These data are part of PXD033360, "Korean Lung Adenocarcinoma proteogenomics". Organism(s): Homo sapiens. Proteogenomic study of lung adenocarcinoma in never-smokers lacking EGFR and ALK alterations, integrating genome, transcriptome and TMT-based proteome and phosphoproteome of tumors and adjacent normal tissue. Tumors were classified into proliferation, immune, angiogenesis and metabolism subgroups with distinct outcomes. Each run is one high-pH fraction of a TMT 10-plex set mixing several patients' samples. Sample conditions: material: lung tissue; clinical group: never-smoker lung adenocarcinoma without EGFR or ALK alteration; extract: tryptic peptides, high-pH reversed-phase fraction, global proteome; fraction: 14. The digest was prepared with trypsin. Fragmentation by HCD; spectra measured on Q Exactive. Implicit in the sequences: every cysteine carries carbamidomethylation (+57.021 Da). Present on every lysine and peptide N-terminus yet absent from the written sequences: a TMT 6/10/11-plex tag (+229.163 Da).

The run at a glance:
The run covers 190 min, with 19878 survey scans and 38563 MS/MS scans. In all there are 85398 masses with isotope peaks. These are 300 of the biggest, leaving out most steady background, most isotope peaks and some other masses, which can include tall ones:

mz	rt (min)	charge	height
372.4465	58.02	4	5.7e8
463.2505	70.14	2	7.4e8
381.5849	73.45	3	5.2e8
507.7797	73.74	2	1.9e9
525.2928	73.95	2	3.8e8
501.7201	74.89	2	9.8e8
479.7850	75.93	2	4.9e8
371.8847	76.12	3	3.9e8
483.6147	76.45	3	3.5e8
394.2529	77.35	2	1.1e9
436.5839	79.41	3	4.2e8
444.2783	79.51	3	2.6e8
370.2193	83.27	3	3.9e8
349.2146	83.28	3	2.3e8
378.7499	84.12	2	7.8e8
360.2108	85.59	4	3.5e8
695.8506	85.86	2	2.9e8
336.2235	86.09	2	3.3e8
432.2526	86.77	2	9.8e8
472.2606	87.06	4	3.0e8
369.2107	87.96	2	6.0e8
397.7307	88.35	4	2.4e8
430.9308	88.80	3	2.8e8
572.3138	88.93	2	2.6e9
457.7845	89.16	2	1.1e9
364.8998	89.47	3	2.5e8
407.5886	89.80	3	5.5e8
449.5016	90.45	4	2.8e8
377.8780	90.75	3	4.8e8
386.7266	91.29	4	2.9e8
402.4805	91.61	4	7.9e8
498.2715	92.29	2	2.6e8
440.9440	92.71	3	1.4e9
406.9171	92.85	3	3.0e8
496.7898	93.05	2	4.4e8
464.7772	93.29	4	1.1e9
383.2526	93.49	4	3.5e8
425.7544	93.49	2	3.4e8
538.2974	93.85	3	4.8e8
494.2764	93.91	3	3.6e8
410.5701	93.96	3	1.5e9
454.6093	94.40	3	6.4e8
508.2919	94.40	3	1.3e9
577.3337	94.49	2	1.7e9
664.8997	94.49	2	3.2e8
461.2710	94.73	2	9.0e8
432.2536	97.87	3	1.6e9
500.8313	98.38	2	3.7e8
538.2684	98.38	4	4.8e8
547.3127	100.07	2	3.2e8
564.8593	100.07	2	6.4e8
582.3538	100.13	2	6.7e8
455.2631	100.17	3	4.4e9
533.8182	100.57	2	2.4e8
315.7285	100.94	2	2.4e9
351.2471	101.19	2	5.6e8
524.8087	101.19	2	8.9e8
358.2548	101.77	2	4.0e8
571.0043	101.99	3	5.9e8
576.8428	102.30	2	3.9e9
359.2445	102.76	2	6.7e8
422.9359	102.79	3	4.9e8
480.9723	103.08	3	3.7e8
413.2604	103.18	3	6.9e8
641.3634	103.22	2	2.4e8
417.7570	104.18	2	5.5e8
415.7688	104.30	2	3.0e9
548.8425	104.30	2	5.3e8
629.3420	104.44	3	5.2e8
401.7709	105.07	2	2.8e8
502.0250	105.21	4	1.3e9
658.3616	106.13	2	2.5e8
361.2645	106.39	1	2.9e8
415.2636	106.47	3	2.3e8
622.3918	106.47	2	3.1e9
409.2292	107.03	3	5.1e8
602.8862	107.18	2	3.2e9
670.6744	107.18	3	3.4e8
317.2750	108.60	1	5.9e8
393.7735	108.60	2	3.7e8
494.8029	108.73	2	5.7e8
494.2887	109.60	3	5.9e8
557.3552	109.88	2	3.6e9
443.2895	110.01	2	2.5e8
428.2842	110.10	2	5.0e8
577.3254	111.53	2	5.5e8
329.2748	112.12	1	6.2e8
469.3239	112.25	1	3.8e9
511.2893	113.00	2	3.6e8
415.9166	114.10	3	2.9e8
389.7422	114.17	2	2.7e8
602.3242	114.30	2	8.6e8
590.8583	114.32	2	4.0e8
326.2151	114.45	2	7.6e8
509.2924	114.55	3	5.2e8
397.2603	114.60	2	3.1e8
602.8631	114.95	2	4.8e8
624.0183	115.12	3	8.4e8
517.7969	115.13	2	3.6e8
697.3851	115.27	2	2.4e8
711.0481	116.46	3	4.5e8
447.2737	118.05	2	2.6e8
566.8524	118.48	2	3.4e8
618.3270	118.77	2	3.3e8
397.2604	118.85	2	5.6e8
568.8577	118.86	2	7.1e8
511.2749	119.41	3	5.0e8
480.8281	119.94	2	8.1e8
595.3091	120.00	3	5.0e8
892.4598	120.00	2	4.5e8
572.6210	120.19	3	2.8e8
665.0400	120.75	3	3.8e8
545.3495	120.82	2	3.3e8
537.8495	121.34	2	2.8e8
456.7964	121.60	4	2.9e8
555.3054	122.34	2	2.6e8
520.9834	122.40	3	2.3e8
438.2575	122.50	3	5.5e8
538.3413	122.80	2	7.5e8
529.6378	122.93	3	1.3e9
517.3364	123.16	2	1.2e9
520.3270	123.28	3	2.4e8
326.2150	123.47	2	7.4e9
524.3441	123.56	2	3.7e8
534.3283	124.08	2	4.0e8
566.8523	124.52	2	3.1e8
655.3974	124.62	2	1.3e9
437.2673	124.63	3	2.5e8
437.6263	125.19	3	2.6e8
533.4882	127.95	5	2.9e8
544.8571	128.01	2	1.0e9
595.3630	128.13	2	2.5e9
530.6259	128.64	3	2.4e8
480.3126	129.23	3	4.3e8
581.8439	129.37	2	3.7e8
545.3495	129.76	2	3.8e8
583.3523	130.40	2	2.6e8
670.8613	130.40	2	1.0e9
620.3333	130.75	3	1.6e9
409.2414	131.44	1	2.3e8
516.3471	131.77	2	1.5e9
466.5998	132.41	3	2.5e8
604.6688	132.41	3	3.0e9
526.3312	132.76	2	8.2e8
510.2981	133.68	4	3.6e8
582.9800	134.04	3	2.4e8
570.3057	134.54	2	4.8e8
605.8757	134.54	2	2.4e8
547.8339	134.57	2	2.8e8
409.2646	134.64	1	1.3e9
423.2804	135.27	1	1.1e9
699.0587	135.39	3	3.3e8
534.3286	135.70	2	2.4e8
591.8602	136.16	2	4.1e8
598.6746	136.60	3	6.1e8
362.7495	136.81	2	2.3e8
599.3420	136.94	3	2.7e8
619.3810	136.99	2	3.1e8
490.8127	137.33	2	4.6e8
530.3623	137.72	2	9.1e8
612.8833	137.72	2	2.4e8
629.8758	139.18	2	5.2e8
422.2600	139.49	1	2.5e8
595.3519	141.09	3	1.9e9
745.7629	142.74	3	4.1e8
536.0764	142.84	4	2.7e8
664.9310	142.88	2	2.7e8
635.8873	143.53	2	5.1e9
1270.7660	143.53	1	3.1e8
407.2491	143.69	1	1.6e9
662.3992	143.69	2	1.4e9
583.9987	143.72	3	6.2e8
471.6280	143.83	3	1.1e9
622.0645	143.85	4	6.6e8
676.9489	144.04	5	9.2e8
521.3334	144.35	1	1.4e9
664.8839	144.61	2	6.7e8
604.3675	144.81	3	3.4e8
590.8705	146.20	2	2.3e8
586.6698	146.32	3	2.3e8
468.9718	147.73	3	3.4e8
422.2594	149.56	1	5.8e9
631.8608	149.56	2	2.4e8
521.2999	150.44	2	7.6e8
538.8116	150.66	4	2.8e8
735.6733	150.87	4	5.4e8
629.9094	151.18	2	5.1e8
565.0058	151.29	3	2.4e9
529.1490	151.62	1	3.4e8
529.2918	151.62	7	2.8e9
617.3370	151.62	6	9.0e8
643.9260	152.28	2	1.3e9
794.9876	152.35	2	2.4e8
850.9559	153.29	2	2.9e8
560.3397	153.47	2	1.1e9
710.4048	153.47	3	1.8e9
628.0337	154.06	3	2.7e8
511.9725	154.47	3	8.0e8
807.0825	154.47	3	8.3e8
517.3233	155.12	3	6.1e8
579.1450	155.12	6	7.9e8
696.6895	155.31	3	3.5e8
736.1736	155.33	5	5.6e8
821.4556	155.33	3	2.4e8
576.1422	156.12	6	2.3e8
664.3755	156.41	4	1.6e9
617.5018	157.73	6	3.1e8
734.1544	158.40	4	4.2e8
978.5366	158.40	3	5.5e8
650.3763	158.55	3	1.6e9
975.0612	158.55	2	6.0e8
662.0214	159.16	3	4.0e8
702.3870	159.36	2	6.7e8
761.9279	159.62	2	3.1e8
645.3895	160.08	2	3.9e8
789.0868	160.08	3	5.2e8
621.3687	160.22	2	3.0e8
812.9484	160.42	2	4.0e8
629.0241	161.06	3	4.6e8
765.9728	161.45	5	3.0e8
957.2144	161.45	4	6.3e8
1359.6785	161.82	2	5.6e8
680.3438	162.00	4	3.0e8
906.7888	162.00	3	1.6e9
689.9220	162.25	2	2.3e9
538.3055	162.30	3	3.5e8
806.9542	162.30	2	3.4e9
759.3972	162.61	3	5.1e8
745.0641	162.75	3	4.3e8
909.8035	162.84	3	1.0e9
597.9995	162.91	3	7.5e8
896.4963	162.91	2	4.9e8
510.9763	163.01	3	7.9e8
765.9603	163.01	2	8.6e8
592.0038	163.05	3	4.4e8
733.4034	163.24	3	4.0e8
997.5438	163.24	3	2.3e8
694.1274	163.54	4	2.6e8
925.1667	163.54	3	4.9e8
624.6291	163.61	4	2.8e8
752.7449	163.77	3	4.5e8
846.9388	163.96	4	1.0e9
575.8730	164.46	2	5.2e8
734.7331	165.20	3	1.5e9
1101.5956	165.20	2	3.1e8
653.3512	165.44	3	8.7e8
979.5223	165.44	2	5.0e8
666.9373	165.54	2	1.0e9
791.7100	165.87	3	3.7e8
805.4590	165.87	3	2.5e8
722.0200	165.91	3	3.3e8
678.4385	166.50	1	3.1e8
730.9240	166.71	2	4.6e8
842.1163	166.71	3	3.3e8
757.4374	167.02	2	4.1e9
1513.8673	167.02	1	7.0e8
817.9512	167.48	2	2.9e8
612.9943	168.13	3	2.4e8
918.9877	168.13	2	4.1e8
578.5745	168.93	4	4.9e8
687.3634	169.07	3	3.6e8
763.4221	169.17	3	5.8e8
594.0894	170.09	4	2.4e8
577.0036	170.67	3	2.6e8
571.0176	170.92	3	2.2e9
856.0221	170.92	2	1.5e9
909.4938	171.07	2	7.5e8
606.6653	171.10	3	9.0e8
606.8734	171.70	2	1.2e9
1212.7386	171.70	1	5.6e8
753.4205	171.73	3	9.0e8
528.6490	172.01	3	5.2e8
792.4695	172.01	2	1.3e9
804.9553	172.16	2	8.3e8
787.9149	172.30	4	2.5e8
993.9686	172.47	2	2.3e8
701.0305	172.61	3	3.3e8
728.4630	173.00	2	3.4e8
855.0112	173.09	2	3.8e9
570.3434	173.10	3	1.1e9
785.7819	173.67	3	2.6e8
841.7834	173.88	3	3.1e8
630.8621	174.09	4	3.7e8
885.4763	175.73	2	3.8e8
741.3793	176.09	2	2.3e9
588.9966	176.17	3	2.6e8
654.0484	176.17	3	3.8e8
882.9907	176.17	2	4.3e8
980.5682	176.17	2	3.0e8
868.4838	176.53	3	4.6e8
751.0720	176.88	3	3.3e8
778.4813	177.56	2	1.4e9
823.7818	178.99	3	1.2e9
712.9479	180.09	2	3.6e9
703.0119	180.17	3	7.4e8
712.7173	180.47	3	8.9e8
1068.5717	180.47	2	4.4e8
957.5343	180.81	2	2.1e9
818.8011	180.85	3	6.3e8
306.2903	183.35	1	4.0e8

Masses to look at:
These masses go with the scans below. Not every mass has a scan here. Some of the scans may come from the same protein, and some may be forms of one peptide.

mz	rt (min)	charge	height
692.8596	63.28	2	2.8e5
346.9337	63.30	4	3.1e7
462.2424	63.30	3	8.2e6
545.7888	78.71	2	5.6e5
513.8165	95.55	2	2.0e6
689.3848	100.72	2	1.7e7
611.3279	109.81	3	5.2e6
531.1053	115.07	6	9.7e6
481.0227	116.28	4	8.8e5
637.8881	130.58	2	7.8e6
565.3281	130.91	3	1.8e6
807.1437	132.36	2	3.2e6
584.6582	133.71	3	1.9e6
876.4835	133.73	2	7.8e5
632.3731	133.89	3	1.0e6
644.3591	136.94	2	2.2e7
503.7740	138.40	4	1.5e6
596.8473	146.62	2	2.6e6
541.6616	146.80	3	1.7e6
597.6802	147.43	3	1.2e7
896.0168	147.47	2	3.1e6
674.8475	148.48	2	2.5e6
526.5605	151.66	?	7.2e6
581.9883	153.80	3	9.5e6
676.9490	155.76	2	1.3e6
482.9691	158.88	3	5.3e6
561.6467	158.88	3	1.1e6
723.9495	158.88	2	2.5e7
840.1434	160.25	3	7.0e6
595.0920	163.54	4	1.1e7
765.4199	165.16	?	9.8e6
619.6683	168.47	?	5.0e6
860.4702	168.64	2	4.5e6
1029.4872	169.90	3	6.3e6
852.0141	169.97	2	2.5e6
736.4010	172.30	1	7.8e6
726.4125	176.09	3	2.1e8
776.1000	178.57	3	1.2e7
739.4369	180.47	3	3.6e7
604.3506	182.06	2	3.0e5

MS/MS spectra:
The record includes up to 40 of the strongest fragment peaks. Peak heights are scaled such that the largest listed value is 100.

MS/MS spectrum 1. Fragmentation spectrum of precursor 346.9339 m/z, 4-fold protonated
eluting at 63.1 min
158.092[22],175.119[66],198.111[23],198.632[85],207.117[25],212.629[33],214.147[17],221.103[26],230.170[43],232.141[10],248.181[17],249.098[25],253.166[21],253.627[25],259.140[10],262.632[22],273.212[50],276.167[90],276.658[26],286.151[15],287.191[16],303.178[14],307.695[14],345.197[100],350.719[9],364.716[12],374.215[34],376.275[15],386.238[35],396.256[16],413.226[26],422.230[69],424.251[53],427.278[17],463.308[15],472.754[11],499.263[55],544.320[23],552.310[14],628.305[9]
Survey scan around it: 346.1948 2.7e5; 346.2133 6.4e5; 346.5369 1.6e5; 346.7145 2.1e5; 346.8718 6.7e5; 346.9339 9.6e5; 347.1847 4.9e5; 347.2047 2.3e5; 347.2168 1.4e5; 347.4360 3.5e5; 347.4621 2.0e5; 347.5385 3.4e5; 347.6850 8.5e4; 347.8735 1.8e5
Interpreted peaks:
175.12  y1
276.17  y2
413.23  y3
207.12  y3^2
345.20  b1
307.70  b3^2
364.72  b4^2
422.23  b5^2
158.09  y1-NH3
259.14  y2-NH3
198.11  y3-H2O^2
262.63  y4-H2O^2
499.26  int. LRND
230.17  tag ion
Peptide: DLRNDEHTR
Confidence in the match: 99%
Protein: Transforming protein RhoA (RHOA, P61586)
Looks chimeric with: GHAGLAGAR (3+), giving y3 303.18, y4 374.22, b2 424.25, y6 544.32, b4 552.31

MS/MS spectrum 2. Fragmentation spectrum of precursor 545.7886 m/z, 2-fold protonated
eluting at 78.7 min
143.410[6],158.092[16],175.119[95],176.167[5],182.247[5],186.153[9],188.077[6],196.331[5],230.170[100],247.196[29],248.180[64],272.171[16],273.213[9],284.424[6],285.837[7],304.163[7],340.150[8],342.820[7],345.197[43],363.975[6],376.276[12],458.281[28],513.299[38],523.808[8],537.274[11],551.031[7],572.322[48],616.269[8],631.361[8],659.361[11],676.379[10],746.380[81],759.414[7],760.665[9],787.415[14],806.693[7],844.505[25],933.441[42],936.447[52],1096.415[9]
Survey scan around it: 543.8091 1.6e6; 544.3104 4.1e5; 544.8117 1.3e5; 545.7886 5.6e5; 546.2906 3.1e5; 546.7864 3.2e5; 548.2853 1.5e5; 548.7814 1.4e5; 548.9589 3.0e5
Interpreted peaks:
175.12  y1
304.16  y2
746.38  y6
345.20  b1
458.28  b2
572.32  b3
659.36  b4
787.42  b5
158.09  y1-NH3
616.27  y5-NH3
631.36  a4
537.27  prec-NH3^2
230.17  tag ion
Peptide: DLNSQER
Confidence in the match: 98%
Protein: Zinc finger protein 106 (ZNF106, Q9H2Y7)

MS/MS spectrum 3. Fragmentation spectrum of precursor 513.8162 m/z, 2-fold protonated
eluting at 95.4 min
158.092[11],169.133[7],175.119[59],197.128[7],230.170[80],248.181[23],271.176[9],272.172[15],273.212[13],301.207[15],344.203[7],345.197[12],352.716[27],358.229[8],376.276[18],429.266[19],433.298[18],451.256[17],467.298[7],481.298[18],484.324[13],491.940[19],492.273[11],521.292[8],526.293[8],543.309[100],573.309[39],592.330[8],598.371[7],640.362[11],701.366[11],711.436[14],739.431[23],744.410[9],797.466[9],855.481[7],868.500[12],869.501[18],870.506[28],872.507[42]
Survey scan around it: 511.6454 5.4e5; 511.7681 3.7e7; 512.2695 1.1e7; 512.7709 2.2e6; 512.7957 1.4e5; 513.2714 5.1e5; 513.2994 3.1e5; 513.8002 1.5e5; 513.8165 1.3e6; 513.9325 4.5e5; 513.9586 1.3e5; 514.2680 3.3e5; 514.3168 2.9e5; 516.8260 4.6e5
Interpreted peaks:
175.12  y1
484.32  y4
598.37  y5
301.21  b1
429.27  b2
543.31  b3
640.36  b4
739.43  b5
158.09  y1-NH3
271.18  y2-NH3
467.30  y4-NH3
273.21  a1
711.44  a5
230.17  tag ion
Peptide: AQNPVLR
Confidence in the match: 99%
Protein: UL16-binding protein 2 (ULBP2, Q9BZM5) (or a close relative)

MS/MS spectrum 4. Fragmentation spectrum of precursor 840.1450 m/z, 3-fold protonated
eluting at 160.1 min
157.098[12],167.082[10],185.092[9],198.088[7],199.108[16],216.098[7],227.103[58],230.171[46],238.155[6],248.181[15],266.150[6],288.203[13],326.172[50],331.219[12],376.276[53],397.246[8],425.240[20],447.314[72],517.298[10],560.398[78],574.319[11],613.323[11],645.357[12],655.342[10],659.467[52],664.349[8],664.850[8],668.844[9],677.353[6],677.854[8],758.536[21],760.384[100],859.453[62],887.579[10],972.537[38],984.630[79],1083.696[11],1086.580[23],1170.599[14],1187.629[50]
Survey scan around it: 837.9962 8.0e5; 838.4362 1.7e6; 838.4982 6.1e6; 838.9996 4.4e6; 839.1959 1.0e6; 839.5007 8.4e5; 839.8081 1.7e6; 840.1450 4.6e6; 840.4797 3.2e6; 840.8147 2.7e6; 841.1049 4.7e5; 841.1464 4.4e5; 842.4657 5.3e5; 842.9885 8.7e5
Interpreted peaks:
376.28  y1
447.31  y2
560.40  y3
659.47  y4
758.54  y5
887.58  y6
984.63  y7
1083.70  y8
331.22  b1
517.30  b2
574.32  b3
645.36  b4
760.38  b5
859.45  b6
972.54  b7
1086.58  b8
199.11  int. PE-CO
227.10  int. PE
326.17  int. VPE
425.24  int. VPEV
230.17  tag ion
Peptide: TWGADVINM[+15.9949]TTVPEVVLAK
Confidence in the match: 90%
Protein: S-methyl-5'-thioadenosine phosphorylase (MTAP, Q13126)

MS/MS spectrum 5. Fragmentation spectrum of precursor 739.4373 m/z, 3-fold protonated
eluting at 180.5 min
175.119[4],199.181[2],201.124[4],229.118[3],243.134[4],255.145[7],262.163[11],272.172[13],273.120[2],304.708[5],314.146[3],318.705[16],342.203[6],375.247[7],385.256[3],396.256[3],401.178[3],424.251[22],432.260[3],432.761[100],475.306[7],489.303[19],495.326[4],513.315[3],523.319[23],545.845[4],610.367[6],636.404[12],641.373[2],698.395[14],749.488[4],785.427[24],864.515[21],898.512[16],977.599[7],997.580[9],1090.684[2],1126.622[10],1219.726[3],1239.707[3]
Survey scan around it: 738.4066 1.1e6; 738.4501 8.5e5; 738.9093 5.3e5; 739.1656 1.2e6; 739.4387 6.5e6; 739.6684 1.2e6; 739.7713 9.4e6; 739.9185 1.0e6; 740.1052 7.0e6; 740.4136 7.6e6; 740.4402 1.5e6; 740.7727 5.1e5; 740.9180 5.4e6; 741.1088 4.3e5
Interpreted peaks:
175.12  y1
272.17  y2
385.26  y3
513.32  y4
641.37  y5
698.40  y6
785.43  y7
898.51  y8
997.58  y9
1126.62  y10
1239.71  y11
424.25  b2
523.32  b3
262.16  b3^2
636.40  b4
318.71  b4^2
749.49  b5
375.25  b5^2
864.52  b6
432.76  b6^2
977.60  b7
489.30  b7^2
1090.68  b8
545.85  b8^2
1219.73  b9
610.37  b9^2
255.15  y2-NH3
396.26  a2
495.33  a3
201.12  int. LS
229.12  int. LD
243.13  int. LE
273.12  int. SGQ
314.15  int. GQQ
342.20  int. LLD
401.18  int. SGQQ
Peptide: GHVLLDLLEVLSGQQLPR
Confidence in the match: 99%
Protein: Nesprin-2 (SYNE2, Q8WXH0)

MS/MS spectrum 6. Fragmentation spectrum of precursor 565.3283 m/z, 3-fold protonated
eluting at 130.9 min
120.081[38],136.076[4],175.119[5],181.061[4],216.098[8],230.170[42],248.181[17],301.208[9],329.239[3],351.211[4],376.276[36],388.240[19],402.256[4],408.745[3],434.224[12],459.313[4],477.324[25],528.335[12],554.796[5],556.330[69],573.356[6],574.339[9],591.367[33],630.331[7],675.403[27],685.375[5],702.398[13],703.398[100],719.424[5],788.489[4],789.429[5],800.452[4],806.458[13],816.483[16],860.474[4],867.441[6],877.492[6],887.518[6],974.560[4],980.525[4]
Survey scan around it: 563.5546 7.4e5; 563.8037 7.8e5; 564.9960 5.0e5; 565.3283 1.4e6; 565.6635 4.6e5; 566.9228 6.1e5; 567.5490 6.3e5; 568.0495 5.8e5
Interpreted peaks:
376.28  y1
477.32  y2
591.37  y3
719.42  y4
806.46  y5
877.49  y6
301.21  b1
388.24  b2
556.33  b4
703.40  b5
816.48  b6
887.52  b7
974.56  b8
459.31  y2-H2O
573.36  y3-H2O
574.34  y3-NH3
702.40  y4-NH3
351.21  y4-H2O^2
789.43  y5-NH3
860.47  y6-NH3
528.34  a4
675.40  a5
788.49  a6
216.10  int. SQ
120.08  immonium F
230.17  tag ion
Peptide: ASPAFLASQNTK at M+1
Confidence in the match: 99%
Protein: Pregnancy zone protein (PZP, P20742)

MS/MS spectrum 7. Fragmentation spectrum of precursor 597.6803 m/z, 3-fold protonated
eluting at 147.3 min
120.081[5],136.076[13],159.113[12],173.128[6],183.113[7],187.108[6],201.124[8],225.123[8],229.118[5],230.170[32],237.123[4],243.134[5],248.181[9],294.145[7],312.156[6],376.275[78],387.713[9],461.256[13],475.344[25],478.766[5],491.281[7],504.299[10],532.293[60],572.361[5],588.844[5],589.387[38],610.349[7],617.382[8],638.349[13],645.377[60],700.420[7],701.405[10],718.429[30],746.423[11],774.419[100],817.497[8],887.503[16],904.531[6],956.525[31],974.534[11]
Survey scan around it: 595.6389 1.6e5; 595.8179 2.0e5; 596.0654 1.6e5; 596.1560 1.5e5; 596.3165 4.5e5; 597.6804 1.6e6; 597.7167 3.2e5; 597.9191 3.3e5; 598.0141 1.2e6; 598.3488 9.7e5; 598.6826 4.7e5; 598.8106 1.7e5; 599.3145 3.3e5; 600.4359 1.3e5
Interpreted peaks:
376.28  y1
475.34  y2
589.39  y3
718.43  y4
817.50  y5
904.53  y6
461.26  b3
532.29  b4
645.38  b5
774.42  b6
887.50  b7
974.53  b8
572.36  y3-NH3
700.42  y4-H2O
701.41  y4-NH3
956.53  b8-H2O
504.30  a4
617.38  a5
746.42  a6
159.11  int. SV-CO
173.13  int. LS-CO
183.11  int. LS-H2O
187.11  int. SV
201.12  int. LS
225.12  int. LE-H2O
229.12  int. VE
243.13  int. LE
230.17  tag ion
Peptide: SGSALELSVENVK
Confidence in the match: 99%
Protein: Protein phosphatase 1B (PPM1B, O75688)

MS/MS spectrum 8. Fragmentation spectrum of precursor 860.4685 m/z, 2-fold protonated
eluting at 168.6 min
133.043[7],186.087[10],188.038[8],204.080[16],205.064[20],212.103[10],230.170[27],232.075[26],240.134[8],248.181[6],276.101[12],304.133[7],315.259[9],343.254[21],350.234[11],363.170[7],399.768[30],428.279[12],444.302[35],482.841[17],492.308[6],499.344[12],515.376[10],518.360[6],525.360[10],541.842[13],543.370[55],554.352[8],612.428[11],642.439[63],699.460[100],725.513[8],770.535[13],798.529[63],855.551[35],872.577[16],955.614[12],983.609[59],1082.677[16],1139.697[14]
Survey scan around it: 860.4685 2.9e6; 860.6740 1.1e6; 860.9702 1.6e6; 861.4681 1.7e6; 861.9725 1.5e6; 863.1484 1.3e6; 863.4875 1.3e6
Interpreted peaks:
363.17  y3
343.25  b1
444.30  b2
543.37  b3
642.44  b4
699.46  b5
798.53  b6
855.55  b7
983.61  b8
1082.68  b9
1139.70  b10
525.36  b3-H2O
315.26  a1
515.38  a3
770.54  a6
955.61  a8
186.09  int. GQ
204.08  int. AC-CO
205.06  int. GM[+15.9949]
232.08  int. AC
276.10  int. GM[+15.9949]A
304.13  int. VGM[+15.9949]
133.04  immonium C(cam)
230.17  tag ion
Peptide: ITVVGVGQVGM[+15.9949]ACAI
Confidence in the match: 99%
Protein: L-lactate dehydrogenase B chain (LDHB, P07195)

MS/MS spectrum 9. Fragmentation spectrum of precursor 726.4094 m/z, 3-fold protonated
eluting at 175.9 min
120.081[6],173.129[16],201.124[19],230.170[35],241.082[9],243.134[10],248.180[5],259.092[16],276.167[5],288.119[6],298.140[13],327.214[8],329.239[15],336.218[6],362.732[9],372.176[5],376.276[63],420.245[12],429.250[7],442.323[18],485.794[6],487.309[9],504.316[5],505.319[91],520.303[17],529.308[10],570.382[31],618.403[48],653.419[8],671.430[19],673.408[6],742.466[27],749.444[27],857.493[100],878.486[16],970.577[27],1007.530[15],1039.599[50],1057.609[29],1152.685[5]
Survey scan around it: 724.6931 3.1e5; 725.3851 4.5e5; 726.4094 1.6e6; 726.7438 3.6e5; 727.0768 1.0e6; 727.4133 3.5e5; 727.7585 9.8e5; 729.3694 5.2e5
Interpreted peaks:
376.28  y1
505.32  y2
618.40  y3
749.44  y4
878.49  y5
1007.53  y6
329.24  b1
442.32  b2
570.38  b3
671.43  b4
742.47  b5
857.49  b6
970.58  b7
1057.61  b8
487.31  y2-H2O
653.42  b4-H2O
1039.60  b8-H2O
1152.69  b9-H2O
173.13  int. IS-CO
201.12  int. IS
241.08  int. EE-H2O
243.13  int. IE
259.09  int. EE
288.12  int. TAD
372.18  int. IEE
230.17  tag ion
Peptide: VLQTADISIEEMIEK
Confidence in the match: 99%
Protein: Nesprin-2 (SYNE2, Q8WXH0)

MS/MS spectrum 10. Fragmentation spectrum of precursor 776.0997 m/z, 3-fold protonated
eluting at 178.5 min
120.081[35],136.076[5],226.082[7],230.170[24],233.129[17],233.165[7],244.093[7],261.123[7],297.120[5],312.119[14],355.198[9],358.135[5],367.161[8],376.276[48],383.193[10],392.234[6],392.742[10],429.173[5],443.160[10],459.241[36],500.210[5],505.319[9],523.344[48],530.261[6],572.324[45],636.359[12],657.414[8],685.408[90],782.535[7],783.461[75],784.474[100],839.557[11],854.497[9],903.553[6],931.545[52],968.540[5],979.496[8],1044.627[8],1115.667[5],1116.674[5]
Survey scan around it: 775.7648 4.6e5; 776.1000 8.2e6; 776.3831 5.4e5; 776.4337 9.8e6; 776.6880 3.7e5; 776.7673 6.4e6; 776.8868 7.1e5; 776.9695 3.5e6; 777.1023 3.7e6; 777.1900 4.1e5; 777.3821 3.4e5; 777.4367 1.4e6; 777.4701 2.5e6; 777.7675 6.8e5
Interpreted peaks:
376.28  y1
523.34  y2
783.46  y4
392.23  y4^2
854.50  y5
968.54  y6
459.24  b2
572.32  b3
685.41  b4
784.47  b5
931.55  b6
1044.63  b7
1115.67  b8
657.41  a4
903.55  a6
233.13  int. PY-CO
244.09  int. DQ
261.12  int. PY
358.14  int. DQN
429.17  int. ADQN
120.08  immonium F
136.08  immonium Y
230.17  tag ion
1116.67  b8+i
Peptide: NDLIVFLADQNAPYFK
Confidence in the match: 99%
Protein: T-cell immunomodulatory protein (ITFG1, Q8TB96)

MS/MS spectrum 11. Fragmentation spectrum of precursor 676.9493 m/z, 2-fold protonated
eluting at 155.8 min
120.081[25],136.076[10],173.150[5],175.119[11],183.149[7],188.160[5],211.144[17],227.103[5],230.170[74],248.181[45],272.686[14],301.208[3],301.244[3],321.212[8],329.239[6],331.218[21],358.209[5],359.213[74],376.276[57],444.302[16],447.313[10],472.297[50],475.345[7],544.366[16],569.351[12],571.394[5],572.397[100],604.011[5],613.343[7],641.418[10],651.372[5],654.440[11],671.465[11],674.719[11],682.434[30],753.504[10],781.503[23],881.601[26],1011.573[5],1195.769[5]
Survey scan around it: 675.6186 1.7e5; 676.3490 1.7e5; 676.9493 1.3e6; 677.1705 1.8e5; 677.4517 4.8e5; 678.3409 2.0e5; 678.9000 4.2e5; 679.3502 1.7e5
Interpreted peaks:
376.28  y1
475.35  y2
572.40  y3
671.47  y4
881.60  y6
359.21  b1
472.30  b2
569.35  b3
682.43  b4
781.50  b5
654.44  y4-NH3
331.22  a1
444.30  a2
753.50  a5
183.15  int. LP-CO
211.14  int. LP
230.17  tag ion
Peptide: ELPLVPVK
Confidence in the match: 99%
Protein: U5 small nuclear ribonucleoprotein 40 kDa protein (SNRNP40, Q96DI7)

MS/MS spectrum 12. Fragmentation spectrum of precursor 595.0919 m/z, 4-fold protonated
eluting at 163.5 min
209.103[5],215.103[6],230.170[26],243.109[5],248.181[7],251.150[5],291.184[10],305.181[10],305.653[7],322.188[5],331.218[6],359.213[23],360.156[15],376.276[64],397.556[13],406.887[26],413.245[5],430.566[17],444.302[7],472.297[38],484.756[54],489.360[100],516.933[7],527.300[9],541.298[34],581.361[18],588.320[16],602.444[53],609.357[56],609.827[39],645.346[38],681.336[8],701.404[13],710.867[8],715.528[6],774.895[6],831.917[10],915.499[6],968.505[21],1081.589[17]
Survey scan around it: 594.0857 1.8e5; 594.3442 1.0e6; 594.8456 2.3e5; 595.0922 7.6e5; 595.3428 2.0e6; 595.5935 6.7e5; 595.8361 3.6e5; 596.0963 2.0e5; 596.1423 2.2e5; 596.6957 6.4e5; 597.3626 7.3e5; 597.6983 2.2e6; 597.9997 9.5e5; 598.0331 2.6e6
Interpreted peaks:
376.28  y1
489.36  y2
602.44  y3
715.53  y4
359.21  b1
472.30  b2
609.36  b3
305.18  b3^2
968.51  b6
484.76  b6^2
1081.59  b7
541.30  b7^2
609.83  b8^2
406.89  b8^3
645.35  b9^2
430.57  b9^3
710.87  b10^2
774.90  b11^2
516.93  b11^3
831.92  b12^2
331.22  a1
444.30  a2
581.36  a3
209.10  int. HA
243.11  int. QN
251.15  int. LH
322.19  int. LHA
360.16  int. PFD
681.34  int. PFDLHA
230.17  tag ion
Peptide: ELHPFDLHAMQNIILK
Confidence in the match: 99%
Protein: Nesprin-2 (SYNE2, Q8WXH0)

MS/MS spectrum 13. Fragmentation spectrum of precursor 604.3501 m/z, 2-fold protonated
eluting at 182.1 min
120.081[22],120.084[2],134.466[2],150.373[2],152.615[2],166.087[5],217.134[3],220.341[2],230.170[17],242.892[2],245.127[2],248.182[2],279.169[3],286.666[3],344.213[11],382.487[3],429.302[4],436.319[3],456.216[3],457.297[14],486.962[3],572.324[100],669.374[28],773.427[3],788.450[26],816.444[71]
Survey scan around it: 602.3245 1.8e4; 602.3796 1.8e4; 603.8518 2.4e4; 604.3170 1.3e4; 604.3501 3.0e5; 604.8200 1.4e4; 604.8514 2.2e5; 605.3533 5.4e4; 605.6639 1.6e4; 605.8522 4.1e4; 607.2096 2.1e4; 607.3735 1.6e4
Interpreted peaks:
166.09  y1
279.17  y2
344.21  b1
457.30  b2
572.32  b3
669.37  b4
816.44  b5
429.30  a2
788.45  a5
217.13  int. PF-CO
245.13  int. PF
120.08  immonium F
230.17  tag ion
Peptide: NLDPFLLF
Confidence in the match: 99%
Protein: Pirin (PIR, O00625)

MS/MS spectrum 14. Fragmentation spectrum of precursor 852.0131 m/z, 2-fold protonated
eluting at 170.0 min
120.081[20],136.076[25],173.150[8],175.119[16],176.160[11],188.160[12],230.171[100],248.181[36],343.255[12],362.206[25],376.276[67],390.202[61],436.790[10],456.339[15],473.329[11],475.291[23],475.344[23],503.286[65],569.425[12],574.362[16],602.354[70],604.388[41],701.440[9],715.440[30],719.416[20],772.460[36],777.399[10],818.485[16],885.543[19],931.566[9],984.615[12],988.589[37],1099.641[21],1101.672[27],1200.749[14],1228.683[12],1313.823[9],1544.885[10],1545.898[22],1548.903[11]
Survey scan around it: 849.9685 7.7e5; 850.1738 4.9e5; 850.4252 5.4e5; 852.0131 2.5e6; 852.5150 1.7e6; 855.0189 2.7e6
Interpreted peaks:
376.28  y1
475.34  y2
604.39  y3
719.42  y4
818.49  y5
931.57  y6
988.59  y7
1101.67  y8
1200.75  y9
1313.82  y10
390.20  b1
503.29  b2
602.35  b3
715.44  b4
772.46  b5
885.54  b6
984.62  b7
1099.64  b8
1228.68  b9
362.21  a1
475.29  a2
574.36  a3
230.17  tag ion
Peptide: CLVLGLVDEVK
Confidence in the match: 99%
Protein: Nesprin-2 (SYNE2, Q8WXH0)

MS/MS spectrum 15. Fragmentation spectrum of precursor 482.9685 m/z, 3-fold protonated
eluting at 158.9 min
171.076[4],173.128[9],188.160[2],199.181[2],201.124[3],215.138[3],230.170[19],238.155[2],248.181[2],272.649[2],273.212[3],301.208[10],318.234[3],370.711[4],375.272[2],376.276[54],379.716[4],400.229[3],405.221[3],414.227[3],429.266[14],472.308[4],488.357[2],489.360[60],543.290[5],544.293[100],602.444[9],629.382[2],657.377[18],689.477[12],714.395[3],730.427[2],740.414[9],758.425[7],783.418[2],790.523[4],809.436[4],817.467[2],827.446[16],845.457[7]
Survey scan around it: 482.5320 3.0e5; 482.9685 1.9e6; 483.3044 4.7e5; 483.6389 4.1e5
Interpreted peaks:
376.28  y1
489.36  y2
602.44  y3
689.48  y4
790.52  y5
301.21  b1
429.27  b2
544.29  b3
657.38  b4
758.43  b5
845.46  b6
740.41  b5-H2O
827.45  b6-H2O
273.21  a1
629.38  a4
730.43  a5
817.47  a6
173.13  int. SL-CO
201.12  int. SL
215.14  int. LT
230.17  tag ion
Peptide: AQDLTSLLK
Confidence in the match: 99%
Protein: Nesprin-2 (SYNE2, Q8WXH0)

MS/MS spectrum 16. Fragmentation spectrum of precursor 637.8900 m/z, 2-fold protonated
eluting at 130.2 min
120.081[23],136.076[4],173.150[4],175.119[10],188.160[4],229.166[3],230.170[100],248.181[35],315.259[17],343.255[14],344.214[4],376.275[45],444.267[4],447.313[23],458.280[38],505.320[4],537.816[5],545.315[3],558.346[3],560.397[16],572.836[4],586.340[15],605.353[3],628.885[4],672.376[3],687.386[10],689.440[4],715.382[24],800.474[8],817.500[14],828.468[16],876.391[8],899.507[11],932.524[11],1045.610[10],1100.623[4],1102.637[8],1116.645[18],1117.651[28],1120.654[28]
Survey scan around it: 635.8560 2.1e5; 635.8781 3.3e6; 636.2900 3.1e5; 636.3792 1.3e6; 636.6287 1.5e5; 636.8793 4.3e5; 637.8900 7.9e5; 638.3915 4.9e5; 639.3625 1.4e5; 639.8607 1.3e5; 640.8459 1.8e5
Interpreted peaks:
376.28  y1
447.31  y2
560.40  y3
689.44  y4
817.50  y5
932.52  y6
343.26  b1
458.28  b2
586.34  b3
715.38  b4
828.47  b5
899.51  b6
800.47  y5-NH3
315.26  a1
558.35  a3
687.39  a4
628.89  prec-H2O^2
230.17  tag ion
Peptide: LDQELAK
Confidence in the match: 99%
Protein: Inhibitor of growth protein 3 (ING3, Q9NXR8)

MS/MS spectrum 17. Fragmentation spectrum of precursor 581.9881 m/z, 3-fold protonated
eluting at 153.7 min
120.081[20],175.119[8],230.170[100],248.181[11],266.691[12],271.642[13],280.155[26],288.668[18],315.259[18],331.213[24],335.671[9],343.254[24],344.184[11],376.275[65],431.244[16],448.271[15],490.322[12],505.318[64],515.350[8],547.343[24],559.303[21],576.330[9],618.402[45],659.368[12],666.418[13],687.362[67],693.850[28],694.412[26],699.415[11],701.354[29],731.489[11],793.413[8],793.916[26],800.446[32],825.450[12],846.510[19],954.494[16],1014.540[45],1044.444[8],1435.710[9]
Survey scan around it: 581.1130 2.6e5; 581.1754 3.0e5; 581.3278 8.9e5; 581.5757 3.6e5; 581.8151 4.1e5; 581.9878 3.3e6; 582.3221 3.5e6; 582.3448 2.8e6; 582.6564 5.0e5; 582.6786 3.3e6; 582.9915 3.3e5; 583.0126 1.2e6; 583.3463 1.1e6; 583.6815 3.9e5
Interpreted peaks:
376.28  y1
266.69  y2^2
331.21  y3^2
701.35  y9^2
343.25  b1
490.32  b2
547.34  b3
694.41  b4
825.45  b5
954.49  b6
515.35  y2-NH3
315.26  a1
666.42  a4
120.08  immonium F
230.17  tag ion
Peptide: IFGFMEEERK
Confidence in the match: 99%
Protein: Macrophage mannose receptor 1 (MRC1, P22897)
Looks chimeric with: SNQQLVDIIEK (3+), giving b2 431.24, y2 505.32, b3 559.30, y3 618.40, b4 687.36, y4 731.49, b5 800.45, y5 846.51, b7 1014.54

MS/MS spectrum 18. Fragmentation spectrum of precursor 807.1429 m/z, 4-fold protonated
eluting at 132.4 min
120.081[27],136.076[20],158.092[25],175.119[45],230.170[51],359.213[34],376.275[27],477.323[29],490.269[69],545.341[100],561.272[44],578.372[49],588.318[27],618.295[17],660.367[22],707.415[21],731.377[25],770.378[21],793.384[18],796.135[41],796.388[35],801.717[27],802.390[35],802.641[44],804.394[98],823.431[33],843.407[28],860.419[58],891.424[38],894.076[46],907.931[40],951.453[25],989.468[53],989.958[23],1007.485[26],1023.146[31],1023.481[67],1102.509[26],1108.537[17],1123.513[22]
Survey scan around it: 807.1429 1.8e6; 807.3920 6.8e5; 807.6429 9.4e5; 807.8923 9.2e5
Interpreted peaks: -
Peptide: not identified
Seems to contain ions of: ETQTDSISRYETSSTSAGDRYDSLLGR (4+), giving y1 175.12, y5 545.34, b3 588.32, y6 660.37, b5 804.39, y7 823.43, b6 891.42

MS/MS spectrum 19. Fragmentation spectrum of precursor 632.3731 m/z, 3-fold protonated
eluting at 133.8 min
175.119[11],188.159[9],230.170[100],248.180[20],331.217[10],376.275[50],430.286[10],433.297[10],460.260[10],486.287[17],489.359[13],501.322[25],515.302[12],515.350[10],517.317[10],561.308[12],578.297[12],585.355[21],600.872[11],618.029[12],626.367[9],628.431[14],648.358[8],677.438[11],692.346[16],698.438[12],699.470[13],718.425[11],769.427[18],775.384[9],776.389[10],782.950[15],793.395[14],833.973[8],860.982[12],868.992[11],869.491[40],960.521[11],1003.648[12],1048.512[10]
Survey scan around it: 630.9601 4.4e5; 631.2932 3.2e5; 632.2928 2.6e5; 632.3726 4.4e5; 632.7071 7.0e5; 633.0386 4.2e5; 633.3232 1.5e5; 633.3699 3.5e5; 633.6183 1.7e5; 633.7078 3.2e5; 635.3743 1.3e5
Interpreted peaks:
376.28  y1
1003.65  y7
718.43  y11^2
782.95  y12^2
331.22  b1
460.26  b2
561.31  b3
692.35  b4
793.40  b5
515.35  y2-NH3
628.43  y3-NH3
699.47  y4-NH3
775.38  b5-H2O
1048.51  b8-H2O
626.37  prec-H2O^3
230.17  tag ion
Peptide: TETMTVSSLAIRK
Confidence in the match: 99%
Protein: Band 4.1-like protein 1 (EPB41L1, Q9H4G0)

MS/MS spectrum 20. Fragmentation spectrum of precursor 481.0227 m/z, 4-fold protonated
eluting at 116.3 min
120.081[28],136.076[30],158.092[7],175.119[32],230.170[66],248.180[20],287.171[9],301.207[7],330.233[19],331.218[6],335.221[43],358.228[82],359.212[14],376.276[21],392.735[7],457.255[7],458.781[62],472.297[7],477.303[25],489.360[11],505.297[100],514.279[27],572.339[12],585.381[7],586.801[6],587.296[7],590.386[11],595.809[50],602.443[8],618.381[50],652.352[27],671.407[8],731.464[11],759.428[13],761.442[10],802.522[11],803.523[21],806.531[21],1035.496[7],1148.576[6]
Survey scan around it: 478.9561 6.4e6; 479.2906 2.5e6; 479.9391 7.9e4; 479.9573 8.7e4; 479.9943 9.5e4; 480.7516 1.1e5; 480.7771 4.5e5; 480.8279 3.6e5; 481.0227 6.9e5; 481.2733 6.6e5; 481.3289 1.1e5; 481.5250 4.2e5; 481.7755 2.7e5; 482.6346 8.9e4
Interpreted peaks:
175.12  y1
335.22  y3^2
392.74  y4^2
457.26  y5^2
514.28  y6^2
595.81  y7^2
652.35  y8^2
358.23  b1
505.30  b2
618.38  b3
731.46  b4
158.09  y1-NH3
586.80  y7-H2O^2
587.30  y7-NH3^2
330.23  a1
477.30  a2
590.39  a3
120.08  immonium F
136.08  immonium Y
230.17  tag ion
Peptide: QFLIYNEDHKR
Confidence in the match: 99%
Protein: Macrophage mannose receptor 1 (MRC1, P22897)

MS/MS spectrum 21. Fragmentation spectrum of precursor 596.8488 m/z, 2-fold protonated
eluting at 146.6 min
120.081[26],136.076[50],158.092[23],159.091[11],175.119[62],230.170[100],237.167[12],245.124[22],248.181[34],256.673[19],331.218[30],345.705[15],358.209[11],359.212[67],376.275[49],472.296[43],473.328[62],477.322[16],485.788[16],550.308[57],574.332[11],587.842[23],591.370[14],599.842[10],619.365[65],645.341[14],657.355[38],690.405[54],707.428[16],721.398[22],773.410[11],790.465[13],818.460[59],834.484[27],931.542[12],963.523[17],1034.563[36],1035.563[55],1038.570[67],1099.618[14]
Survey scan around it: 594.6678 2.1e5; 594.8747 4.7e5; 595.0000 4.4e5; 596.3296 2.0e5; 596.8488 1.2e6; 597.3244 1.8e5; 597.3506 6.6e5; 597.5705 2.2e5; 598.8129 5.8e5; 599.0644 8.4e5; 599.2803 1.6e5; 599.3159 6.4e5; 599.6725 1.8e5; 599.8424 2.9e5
Interpreted peaks:
175.12  y1
574.33  y5
721.40  y6
834.48  y7
359.21  b1
472.30  b2
619.37  b3
690.41  b4
818.46  b5
931.54  b6
158.09  y1-NH3
245.12  y2-NH3
358.21  y3-NH3
331.22  a1
591.37  a3
790.47  a5
587.84  prec-H2O^2
120.08  immonium F
230.17  tag ion
Peptide: EIFAQLSR
Confidence in the match: 99%
Protein: Mediator of RNA polymerase II transcription subunit 17 (MED17, Q9NVC6)

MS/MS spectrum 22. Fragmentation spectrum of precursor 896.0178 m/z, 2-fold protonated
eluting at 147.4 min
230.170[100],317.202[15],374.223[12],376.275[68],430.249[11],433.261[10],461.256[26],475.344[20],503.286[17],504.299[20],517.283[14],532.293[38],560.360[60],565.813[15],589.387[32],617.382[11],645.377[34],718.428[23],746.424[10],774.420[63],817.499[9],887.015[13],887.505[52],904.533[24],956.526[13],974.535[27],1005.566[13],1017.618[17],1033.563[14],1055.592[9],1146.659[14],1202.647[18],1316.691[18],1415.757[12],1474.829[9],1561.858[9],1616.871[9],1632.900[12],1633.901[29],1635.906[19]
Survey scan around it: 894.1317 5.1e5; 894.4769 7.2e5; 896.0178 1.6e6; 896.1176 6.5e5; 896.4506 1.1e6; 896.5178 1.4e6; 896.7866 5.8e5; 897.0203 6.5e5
Same neutral mass as scan 7, in a different charge state and at about the same time. Shared peaks include that scan's b7, b8, y1, y2, y3, y4, y5 and y6.
Interpreted peaks:
376.28  y1
475.34  y2
589.39  y3
718.43  y4
817.50  y5
904.53  y6
1017.62  y7
1146.66  y8
1474.83  y12
317.20  b1
374.22  b2
461.26  b3
532.29  b4
645.38  b5
774.42  b6
887.51  b7
974.54  b8
1202.65  b10
1316.69  b11
1415.76  b12
956.53  b8-H2O
1055.59  b9-H2O
433.26  a3
504.30  a4
617.38  a5
746.42  a6
887.02  prec-H2O^2
230.17  tag ion
Peptide: SGSALELSVENVK
Confidence in the match: 99%
Protein: Protein phosphatase 1B (PPM1B, O75688)

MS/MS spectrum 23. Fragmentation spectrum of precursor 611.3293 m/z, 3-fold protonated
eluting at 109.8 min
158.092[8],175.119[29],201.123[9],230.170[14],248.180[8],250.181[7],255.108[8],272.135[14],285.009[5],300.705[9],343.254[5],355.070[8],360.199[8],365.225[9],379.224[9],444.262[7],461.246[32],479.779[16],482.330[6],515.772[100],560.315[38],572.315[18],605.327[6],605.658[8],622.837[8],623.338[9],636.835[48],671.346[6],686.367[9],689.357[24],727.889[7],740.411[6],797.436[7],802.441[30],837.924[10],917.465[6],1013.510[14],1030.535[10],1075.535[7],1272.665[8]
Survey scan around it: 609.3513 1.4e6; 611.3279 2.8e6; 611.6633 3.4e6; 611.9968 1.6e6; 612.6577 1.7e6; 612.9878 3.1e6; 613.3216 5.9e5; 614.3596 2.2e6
Interpreted peaks:
175.12  y1
360.20  y3
461.25  y4
560.32  y5
689.36  y6
802.44  y7
917.47  y8
1075.54  y10
343.25  b1
250.18  b2^2
379.22  b4^2
1030.54  b7
515.77  b7^2
572.32  b8^2
1272.67  b9
636.84  b9^2
686.37  b10^2
158.09  y1-NH3
272.14  y2-NH3
671.35  y6-H2O
482.33  b2-NH3
740.41  b4-NH3
797.44  b5-NH3
1013.51  b7-NH3
727.89  b11-H2O^2
605.33  prec-H2O^3
605.66  prec-NH3^3
201.12  int. VT
230.17  tag ion
Peptide: IREEGTDLEVTANR
Confidence in the match: 99%
Protein: Pregnancy zone protein (PZP, P20742)

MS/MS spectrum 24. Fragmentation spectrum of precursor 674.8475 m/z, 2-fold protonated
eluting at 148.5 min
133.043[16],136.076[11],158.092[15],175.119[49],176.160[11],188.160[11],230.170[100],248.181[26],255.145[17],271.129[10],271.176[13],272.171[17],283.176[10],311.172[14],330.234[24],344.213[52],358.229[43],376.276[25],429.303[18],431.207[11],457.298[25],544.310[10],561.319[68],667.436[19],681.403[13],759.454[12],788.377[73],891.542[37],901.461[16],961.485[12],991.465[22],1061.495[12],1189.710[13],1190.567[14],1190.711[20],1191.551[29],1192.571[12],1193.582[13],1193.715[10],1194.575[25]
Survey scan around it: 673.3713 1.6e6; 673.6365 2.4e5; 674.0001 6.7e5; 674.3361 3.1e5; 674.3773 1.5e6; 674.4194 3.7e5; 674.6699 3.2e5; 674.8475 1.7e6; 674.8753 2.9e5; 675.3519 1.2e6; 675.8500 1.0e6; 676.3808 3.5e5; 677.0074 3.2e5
Interpreted peaks:
175.12  y1
561.32  y4
991.47  y7
358.23  b1
544.31  b2
788.38  b4
901.46  b5
1061.50  b6
158.09  y1-NH3
271.18  y2-NH3
431.21  y3-NH3
330.23  a1
133.04  immonium C(cam)
230.17  tag ion
Peptide: QWEDLCLR
Confidence in the match: 99%
Protein: Nesprin-2 (SYNE2, Q8WXH0)

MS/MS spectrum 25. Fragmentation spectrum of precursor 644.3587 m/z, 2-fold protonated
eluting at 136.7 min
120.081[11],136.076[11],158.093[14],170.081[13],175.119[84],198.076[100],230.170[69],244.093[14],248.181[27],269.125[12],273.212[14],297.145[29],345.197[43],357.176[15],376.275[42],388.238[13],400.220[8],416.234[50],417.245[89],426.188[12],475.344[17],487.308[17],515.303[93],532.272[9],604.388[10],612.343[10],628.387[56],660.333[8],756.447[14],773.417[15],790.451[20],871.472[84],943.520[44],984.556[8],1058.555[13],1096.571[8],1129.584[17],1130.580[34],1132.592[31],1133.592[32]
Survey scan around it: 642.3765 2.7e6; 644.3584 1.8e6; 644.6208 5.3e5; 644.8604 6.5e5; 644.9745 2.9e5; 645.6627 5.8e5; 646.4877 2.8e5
Interpreted peaks:
175.12  y1
417.25  y3
532.27  y4
660.33  y5
773.42  y6
943.52  y8
345.20  b1
416.23  b2
515.30  b3
628.39  b4
756.45  b5
871.47  b6
984.56  b7
158.09  y1-NH3
400.22  y3-NH3
1096.57  b8-NH3
388.24  a2
487.31  a3
244.09  int. QD
357.18  int. IQD
230.17  tag ion
Peptide: DAVIQDLER
Confidence in the match: 99%
Protein: Palladin (PALLD, Q8WX93)

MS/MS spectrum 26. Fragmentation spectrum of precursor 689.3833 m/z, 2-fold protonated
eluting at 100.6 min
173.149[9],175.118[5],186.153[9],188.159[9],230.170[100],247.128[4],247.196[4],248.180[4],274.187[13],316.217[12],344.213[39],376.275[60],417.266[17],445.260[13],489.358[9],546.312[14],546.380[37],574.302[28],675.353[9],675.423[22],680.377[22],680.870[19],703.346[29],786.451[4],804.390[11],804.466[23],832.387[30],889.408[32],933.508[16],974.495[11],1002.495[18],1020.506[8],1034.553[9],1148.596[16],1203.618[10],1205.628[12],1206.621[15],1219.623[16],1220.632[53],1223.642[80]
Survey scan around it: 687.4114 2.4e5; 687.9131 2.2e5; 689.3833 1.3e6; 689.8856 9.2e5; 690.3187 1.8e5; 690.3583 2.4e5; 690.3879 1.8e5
Interpreted peaks:
376.28  y1
489.36  y2
546.38  y3
675.42  y4
804.47  y5
933.51  y6
1034.55  y7
344.21  b1
445.26  b2
574.30  b3
703.35  b4
832.39  b5
889.41  b6
1002.50  b7
786.45  y5-H2O
316.22  a1
417.27  a2
546.31  a3
675.35  a4
804.39  a5
974.50  a7
680.38  prec-H2O^2
680.87  prec-NH3^2
230.17  tag ion
Peptide: NTEEEGLK
Confidence in the match: 99%
Protein: Bcl-2-associated transcription factor 1 (BCLAF1, Q9NYF8)

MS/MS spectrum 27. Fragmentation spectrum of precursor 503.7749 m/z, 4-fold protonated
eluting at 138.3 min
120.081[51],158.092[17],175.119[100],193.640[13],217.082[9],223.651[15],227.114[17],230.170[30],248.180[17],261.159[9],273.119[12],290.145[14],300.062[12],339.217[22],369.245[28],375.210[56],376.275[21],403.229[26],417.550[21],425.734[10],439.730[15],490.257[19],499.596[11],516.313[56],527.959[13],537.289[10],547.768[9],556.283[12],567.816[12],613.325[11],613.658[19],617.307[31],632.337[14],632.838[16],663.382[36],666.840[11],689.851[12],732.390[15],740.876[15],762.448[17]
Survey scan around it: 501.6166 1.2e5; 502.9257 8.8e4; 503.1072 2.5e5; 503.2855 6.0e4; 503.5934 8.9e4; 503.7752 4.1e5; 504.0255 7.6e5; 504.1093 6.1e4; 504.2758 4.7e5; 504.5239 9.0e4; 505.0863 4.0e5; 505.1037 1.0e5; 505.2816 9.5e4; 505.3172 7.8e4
Interpreted peaks:
175.12  y1
290.15  y2
403.23  y3
516.31  y4
663.38  y5
762.45  y6
567.82  y9^2
632.34  y10^2
689.85  y11^2
193.64  b1^2
375.21  b4^2
439.73  b5^2
547.77  b7^2
417.55  b8^3
499.60  b10^3
537.29  b11^3
613.33  b13^3
158.09  y1-NH3
273.12  y2-NH3
732.39  b4-NH3
617.31  b8-NH3^2
666.84  b9-NH3^2
217.08  int. TD
261.16  int. FL
120.08  immonium F
230.17  tag ion
613.66  b13^3+i
632.84  y10^2+i
Peptide: RFTDEESRVFLLDR
Confidence in the match: 99%
Protein: Bcl-2-associated transcription factor 1 (BCLAF1, Q9NYF8)

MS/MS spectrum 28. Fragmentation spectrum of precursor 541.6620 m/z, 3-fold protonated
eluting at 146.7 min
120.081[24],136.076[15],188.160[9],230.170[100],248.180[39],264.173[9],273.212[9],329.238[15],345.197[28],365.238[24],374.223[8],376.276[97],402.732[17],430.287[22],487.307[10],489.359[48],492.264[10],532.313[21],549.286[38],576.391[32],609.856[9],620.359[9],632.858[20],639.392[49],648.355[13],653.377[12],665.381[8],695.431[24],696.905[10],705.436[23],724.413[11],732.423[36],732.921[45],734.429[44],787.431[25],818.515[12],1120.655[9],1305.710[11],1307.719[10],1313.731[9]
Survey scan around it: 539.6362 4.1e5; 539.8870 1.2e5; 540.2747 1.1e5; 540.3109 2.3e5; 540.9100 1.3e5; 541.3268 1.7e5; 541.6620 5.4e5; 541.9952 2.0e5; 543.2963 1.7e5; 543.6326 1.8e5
Interpreted peaks:
376.28  y1
489.36  y2
576.39  y3
705.44  y4
818.52  y5
639.39  y9^2
345.20  b1
492.26  b2
549.29  b3
648.36  b4
402.73  b5^2
787.43  b5-NH3
620.36  a4
120.08  immonium F
230.17  tag ion
Peptide: DFGVRLESLK at M+1
Confidence in the match: 99%
Protein: Nesprin-2 (SYNE2, Q8WXH0)

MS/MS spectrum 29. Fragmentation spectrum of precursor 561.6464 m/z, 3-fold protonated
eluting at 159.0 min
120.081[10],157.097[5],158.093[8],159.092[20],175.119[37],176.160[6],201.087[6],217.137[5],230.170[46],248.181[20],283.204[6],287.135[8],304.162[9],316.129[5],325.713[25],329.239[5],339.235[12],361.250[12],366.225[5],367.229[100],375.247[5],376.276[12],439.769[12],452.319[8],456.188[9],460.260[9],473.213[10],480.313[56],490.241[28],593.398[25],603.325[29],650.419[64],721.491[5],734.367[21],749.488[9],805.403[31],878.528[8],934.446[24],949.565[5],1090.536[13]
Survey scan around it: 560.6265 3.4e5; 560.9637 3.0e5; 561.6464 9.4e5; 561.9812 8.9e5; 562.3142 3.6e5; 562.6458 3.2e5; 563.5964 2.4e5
Interpreted peaks:
175.12  y1
304.16  y2
490.24  y3
603.33  y4
734.37  y5
805.40  y6
934.45  y7
1090.54  y9
367.23  b1
480.31  b2
593.40  b3
650.42  b4
325.71  b4^2
749.49  b5
375.25  b5^2
878.53  b6
439.77  b6^2
949.57  b7
158.09  y1-NH3
287.14  y2-NH3
473.21  y3-NH3
339.24  a1
452.32  a2
721.49  a5
157.10  int. GV
201.09  int. EA
316.13  int. WE
159.09  immonium W
230.17  tag ion
Peptide: HLLGVEAMLWER
Confidence in the match: 99%
Protein: Ras GTPase-activating protein 4 (RASA4, O43374) (or a close relative)

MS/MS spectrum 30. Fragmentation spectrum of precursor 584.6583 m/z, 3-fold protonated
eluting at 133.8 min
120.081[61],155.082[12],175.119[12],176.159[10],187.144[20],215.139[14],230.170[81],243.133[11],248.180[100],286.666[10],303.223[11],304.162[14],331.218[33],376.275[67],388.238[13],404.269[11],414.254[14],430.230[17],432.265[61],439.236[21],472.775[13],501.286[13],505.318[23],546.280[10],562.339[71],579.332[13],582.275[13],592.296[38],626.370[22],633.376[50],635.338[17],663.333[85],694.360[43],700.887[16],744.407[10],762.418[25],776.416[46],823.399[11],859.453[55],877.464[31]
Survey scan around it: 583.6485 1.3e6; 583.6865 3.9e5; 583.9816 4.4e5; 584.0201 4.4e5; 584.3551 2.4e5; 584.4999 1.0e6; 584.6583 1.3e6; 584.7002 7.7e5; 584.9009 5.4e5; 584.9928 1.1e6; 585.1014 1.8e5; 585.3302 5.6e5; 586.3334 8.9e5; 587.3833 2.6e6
Interpreted peaks:
376.28  y1
505.32  y2
562.34  y3
633.38  y4
762.42  y5
331.22  b1
432.27  b2
592.30  b3
663.33  b4
776.42  b5
877.46  b6
744.41  y5-H2O
414.25  b2-H2O
859.45  b6-H2O
303.22  a1
404.27  a2
635.34  a4
187.14  int. LT-CO
215.14  int. LT
243.13  int. LE
230.17  tag ion
Peptide: TTCALTLEAGEK
Confidence in the match: 99%
Protein: Nesprin-2 (SYNE2, Q8WXH0)

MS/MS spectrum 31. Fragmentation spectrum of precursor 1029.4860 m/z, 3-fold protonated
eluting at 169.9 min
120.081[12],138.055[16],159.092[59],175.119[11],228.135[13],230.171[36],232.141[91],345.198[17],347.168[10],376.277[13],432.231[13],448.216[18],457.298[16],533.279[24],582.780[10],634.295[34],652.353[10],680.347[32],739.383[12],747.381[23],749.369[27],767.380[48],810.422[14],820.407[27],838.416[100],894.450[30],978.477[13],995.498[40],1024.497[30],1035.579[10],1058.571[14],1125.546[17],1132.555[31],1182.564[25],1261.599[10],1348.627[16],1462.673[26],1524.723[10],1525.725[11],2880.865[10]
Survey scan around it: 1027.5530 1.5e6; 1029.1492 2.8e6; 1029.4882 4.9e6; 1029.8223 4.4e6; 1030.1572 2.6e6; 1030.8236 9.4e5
Interpreted peaks:
175.12  y1
232.14  y2
347.17  y3
448.22  y4
634.30  y5
747.38  y6
894.45  y7
995.50  y8
1132.56  y9
1261.60  y10
1348.63  y11
1462.67  y12
345.20  b1
432.23  b2
533.28  b3
680.35  b4
767.38  b5
838.42  b6
1024.50  b7
1125.55  b8
1182.56  b9
1524.72  b12
978.48  y8-NH3
749.37  b5-H2O
820.41  b6-H2O
652.35  a4
739.38  a5
810.42  a6
228.14  int. LN
120.08  immonium F
159.09  immonium W
230.17  tag ion
1525.73  b12+i
Peptide: DSTFSAWTGLNDVNSEHTFLWTDGR at M+1
Confidence in the match: 95%
Protein: Macrophage mannose receptor 1 (MRC1, P22897)

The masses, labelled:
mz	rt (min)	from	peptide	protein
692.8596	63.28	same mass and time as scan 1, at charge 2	DLRNDEHTR	RHOA
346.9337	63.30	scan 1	DLRNDEHTR	RHOA
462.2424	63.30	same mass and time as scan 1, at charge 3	DLRNDEHTR	RHOA
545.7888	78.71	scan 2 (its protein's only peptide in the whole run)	DLNSQER	ZNF106 (rests on one peptide)
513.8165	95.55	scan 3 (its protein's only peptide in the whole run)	AQNPVLR	ULBP2 (or a close relative) (rests on one peptide)
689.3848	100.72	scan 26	NTEEEGLK	BCLAF1
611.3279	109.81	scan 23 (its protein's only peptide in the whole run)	IREEGTDLEVTANR	PZP (rests on one peptide)
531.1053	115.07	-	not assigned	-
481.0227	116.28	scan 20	QFLIYNEDHKR	MRC1
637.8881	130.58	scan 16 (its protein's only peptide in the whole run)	LDQELAK	ING3 (rests on one peptide)
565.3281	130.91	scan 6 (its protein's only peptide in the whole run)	ASPAFLASQNTK at M+1	PZP (rests on one peptide)
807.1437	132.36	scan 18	not assigned	-
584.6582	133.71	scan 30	TTCALTLEAGEK	SYNE2
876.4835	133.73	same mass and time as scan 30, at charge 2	TTCALTLEAGEK	SYNE2
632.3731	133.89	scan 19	TETMTVSSLAIRK	EPB41L1
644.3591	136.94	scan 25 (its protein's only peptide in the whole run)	DAVIQDLER	PALLD (rests on one peptide)
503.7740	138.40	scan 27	RFTDEESRVFLLDR	BCLAF1
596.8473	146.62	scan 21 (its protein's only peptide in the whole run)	EIFAQLSR	MED17 (rests on one peptide)
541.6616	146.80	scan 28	DFGVRLESLK at M+1	SYNE2
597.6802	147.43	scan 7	SGSALELSVENVK	PPM1B
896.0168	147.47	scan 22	SGSALELSVENVK	PPM1B
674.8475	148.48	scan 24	QWEDLCLR	SYNE2
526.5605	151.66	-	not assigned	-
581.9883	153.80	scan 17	IFGFMEEERK	MRC1
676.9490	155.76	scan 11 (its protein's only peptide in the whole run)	ELPLVPVK	SNRNP40 (rests on one peptide)
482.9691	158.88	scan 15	AQDLTSLLK	SYNE2
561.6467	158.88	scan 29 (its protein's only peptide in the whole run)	HLLGVEAMLWER	RASA4 (or a close relative) (rests on one peptide)
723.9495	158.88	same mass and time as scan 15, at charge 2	AQDLTSLLK	SYNE2
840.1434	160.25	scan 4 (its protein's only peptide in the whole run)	TWGADVINM[+15.9949]TTVPEVVLAK	MTAP (rests on one peptide)
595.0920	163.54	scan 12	ELHPFDLHAMQNIILK	SYNE2
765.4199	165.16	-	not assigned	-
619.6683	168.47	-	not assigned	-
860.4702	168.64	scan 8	ITVVGVGQVGM[+15.9949]ACAI	LDHB
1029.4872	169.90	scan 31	DSTFSAWTGLNDVNSEHTFLWTDGR at M+1	MRC1
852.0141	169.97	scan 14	CLVLGLVDEVK	SYNE2
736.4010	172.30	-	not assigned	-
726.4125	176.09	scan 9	VLQTADISIEEMIEK	SYNE2
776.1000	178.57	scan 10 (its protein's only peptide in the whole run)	NDLIVFLADQNAPYFK	ITFG1 (rests on one peptide)
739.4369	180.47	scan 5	GHVLLDLLEVLSGQQLPR	SYNE2
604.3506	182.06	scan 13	NLDPFLLF	PIR

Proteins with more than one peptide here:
- Scans 5, 9, 12, 14, 15, 24, 28 and 30: 8 peptides of Nesprin-2 (SYNE2, Q8WXH0). These scans cover residues 64-81, 489-499, 1288-1303, 2192-2200, 5501-5510, 5756-5767, 5897-5904 and 5940-5954 of its 6885 residues.
- Scans 6 and 23: 2 peptides of Pregnancy zone protein (PZP, P20742). These scans cover residues 322-335 and 836-847 of its 1482 residues.
- Scans 17, 20 and 31: 3 peptides of Macrophage mannose receptor 1 (MRC1, P22897). These scans cover residues 24-34, 959-968 and 1002-1026 of its 1456 residues.
- Scans 26 and 27: 2 peptides of Bcl-2-associated transcription factor 1 (BCLAF1, Q9NYF8). These scans cover residues 339-352 and 430-437 of its 920 residues.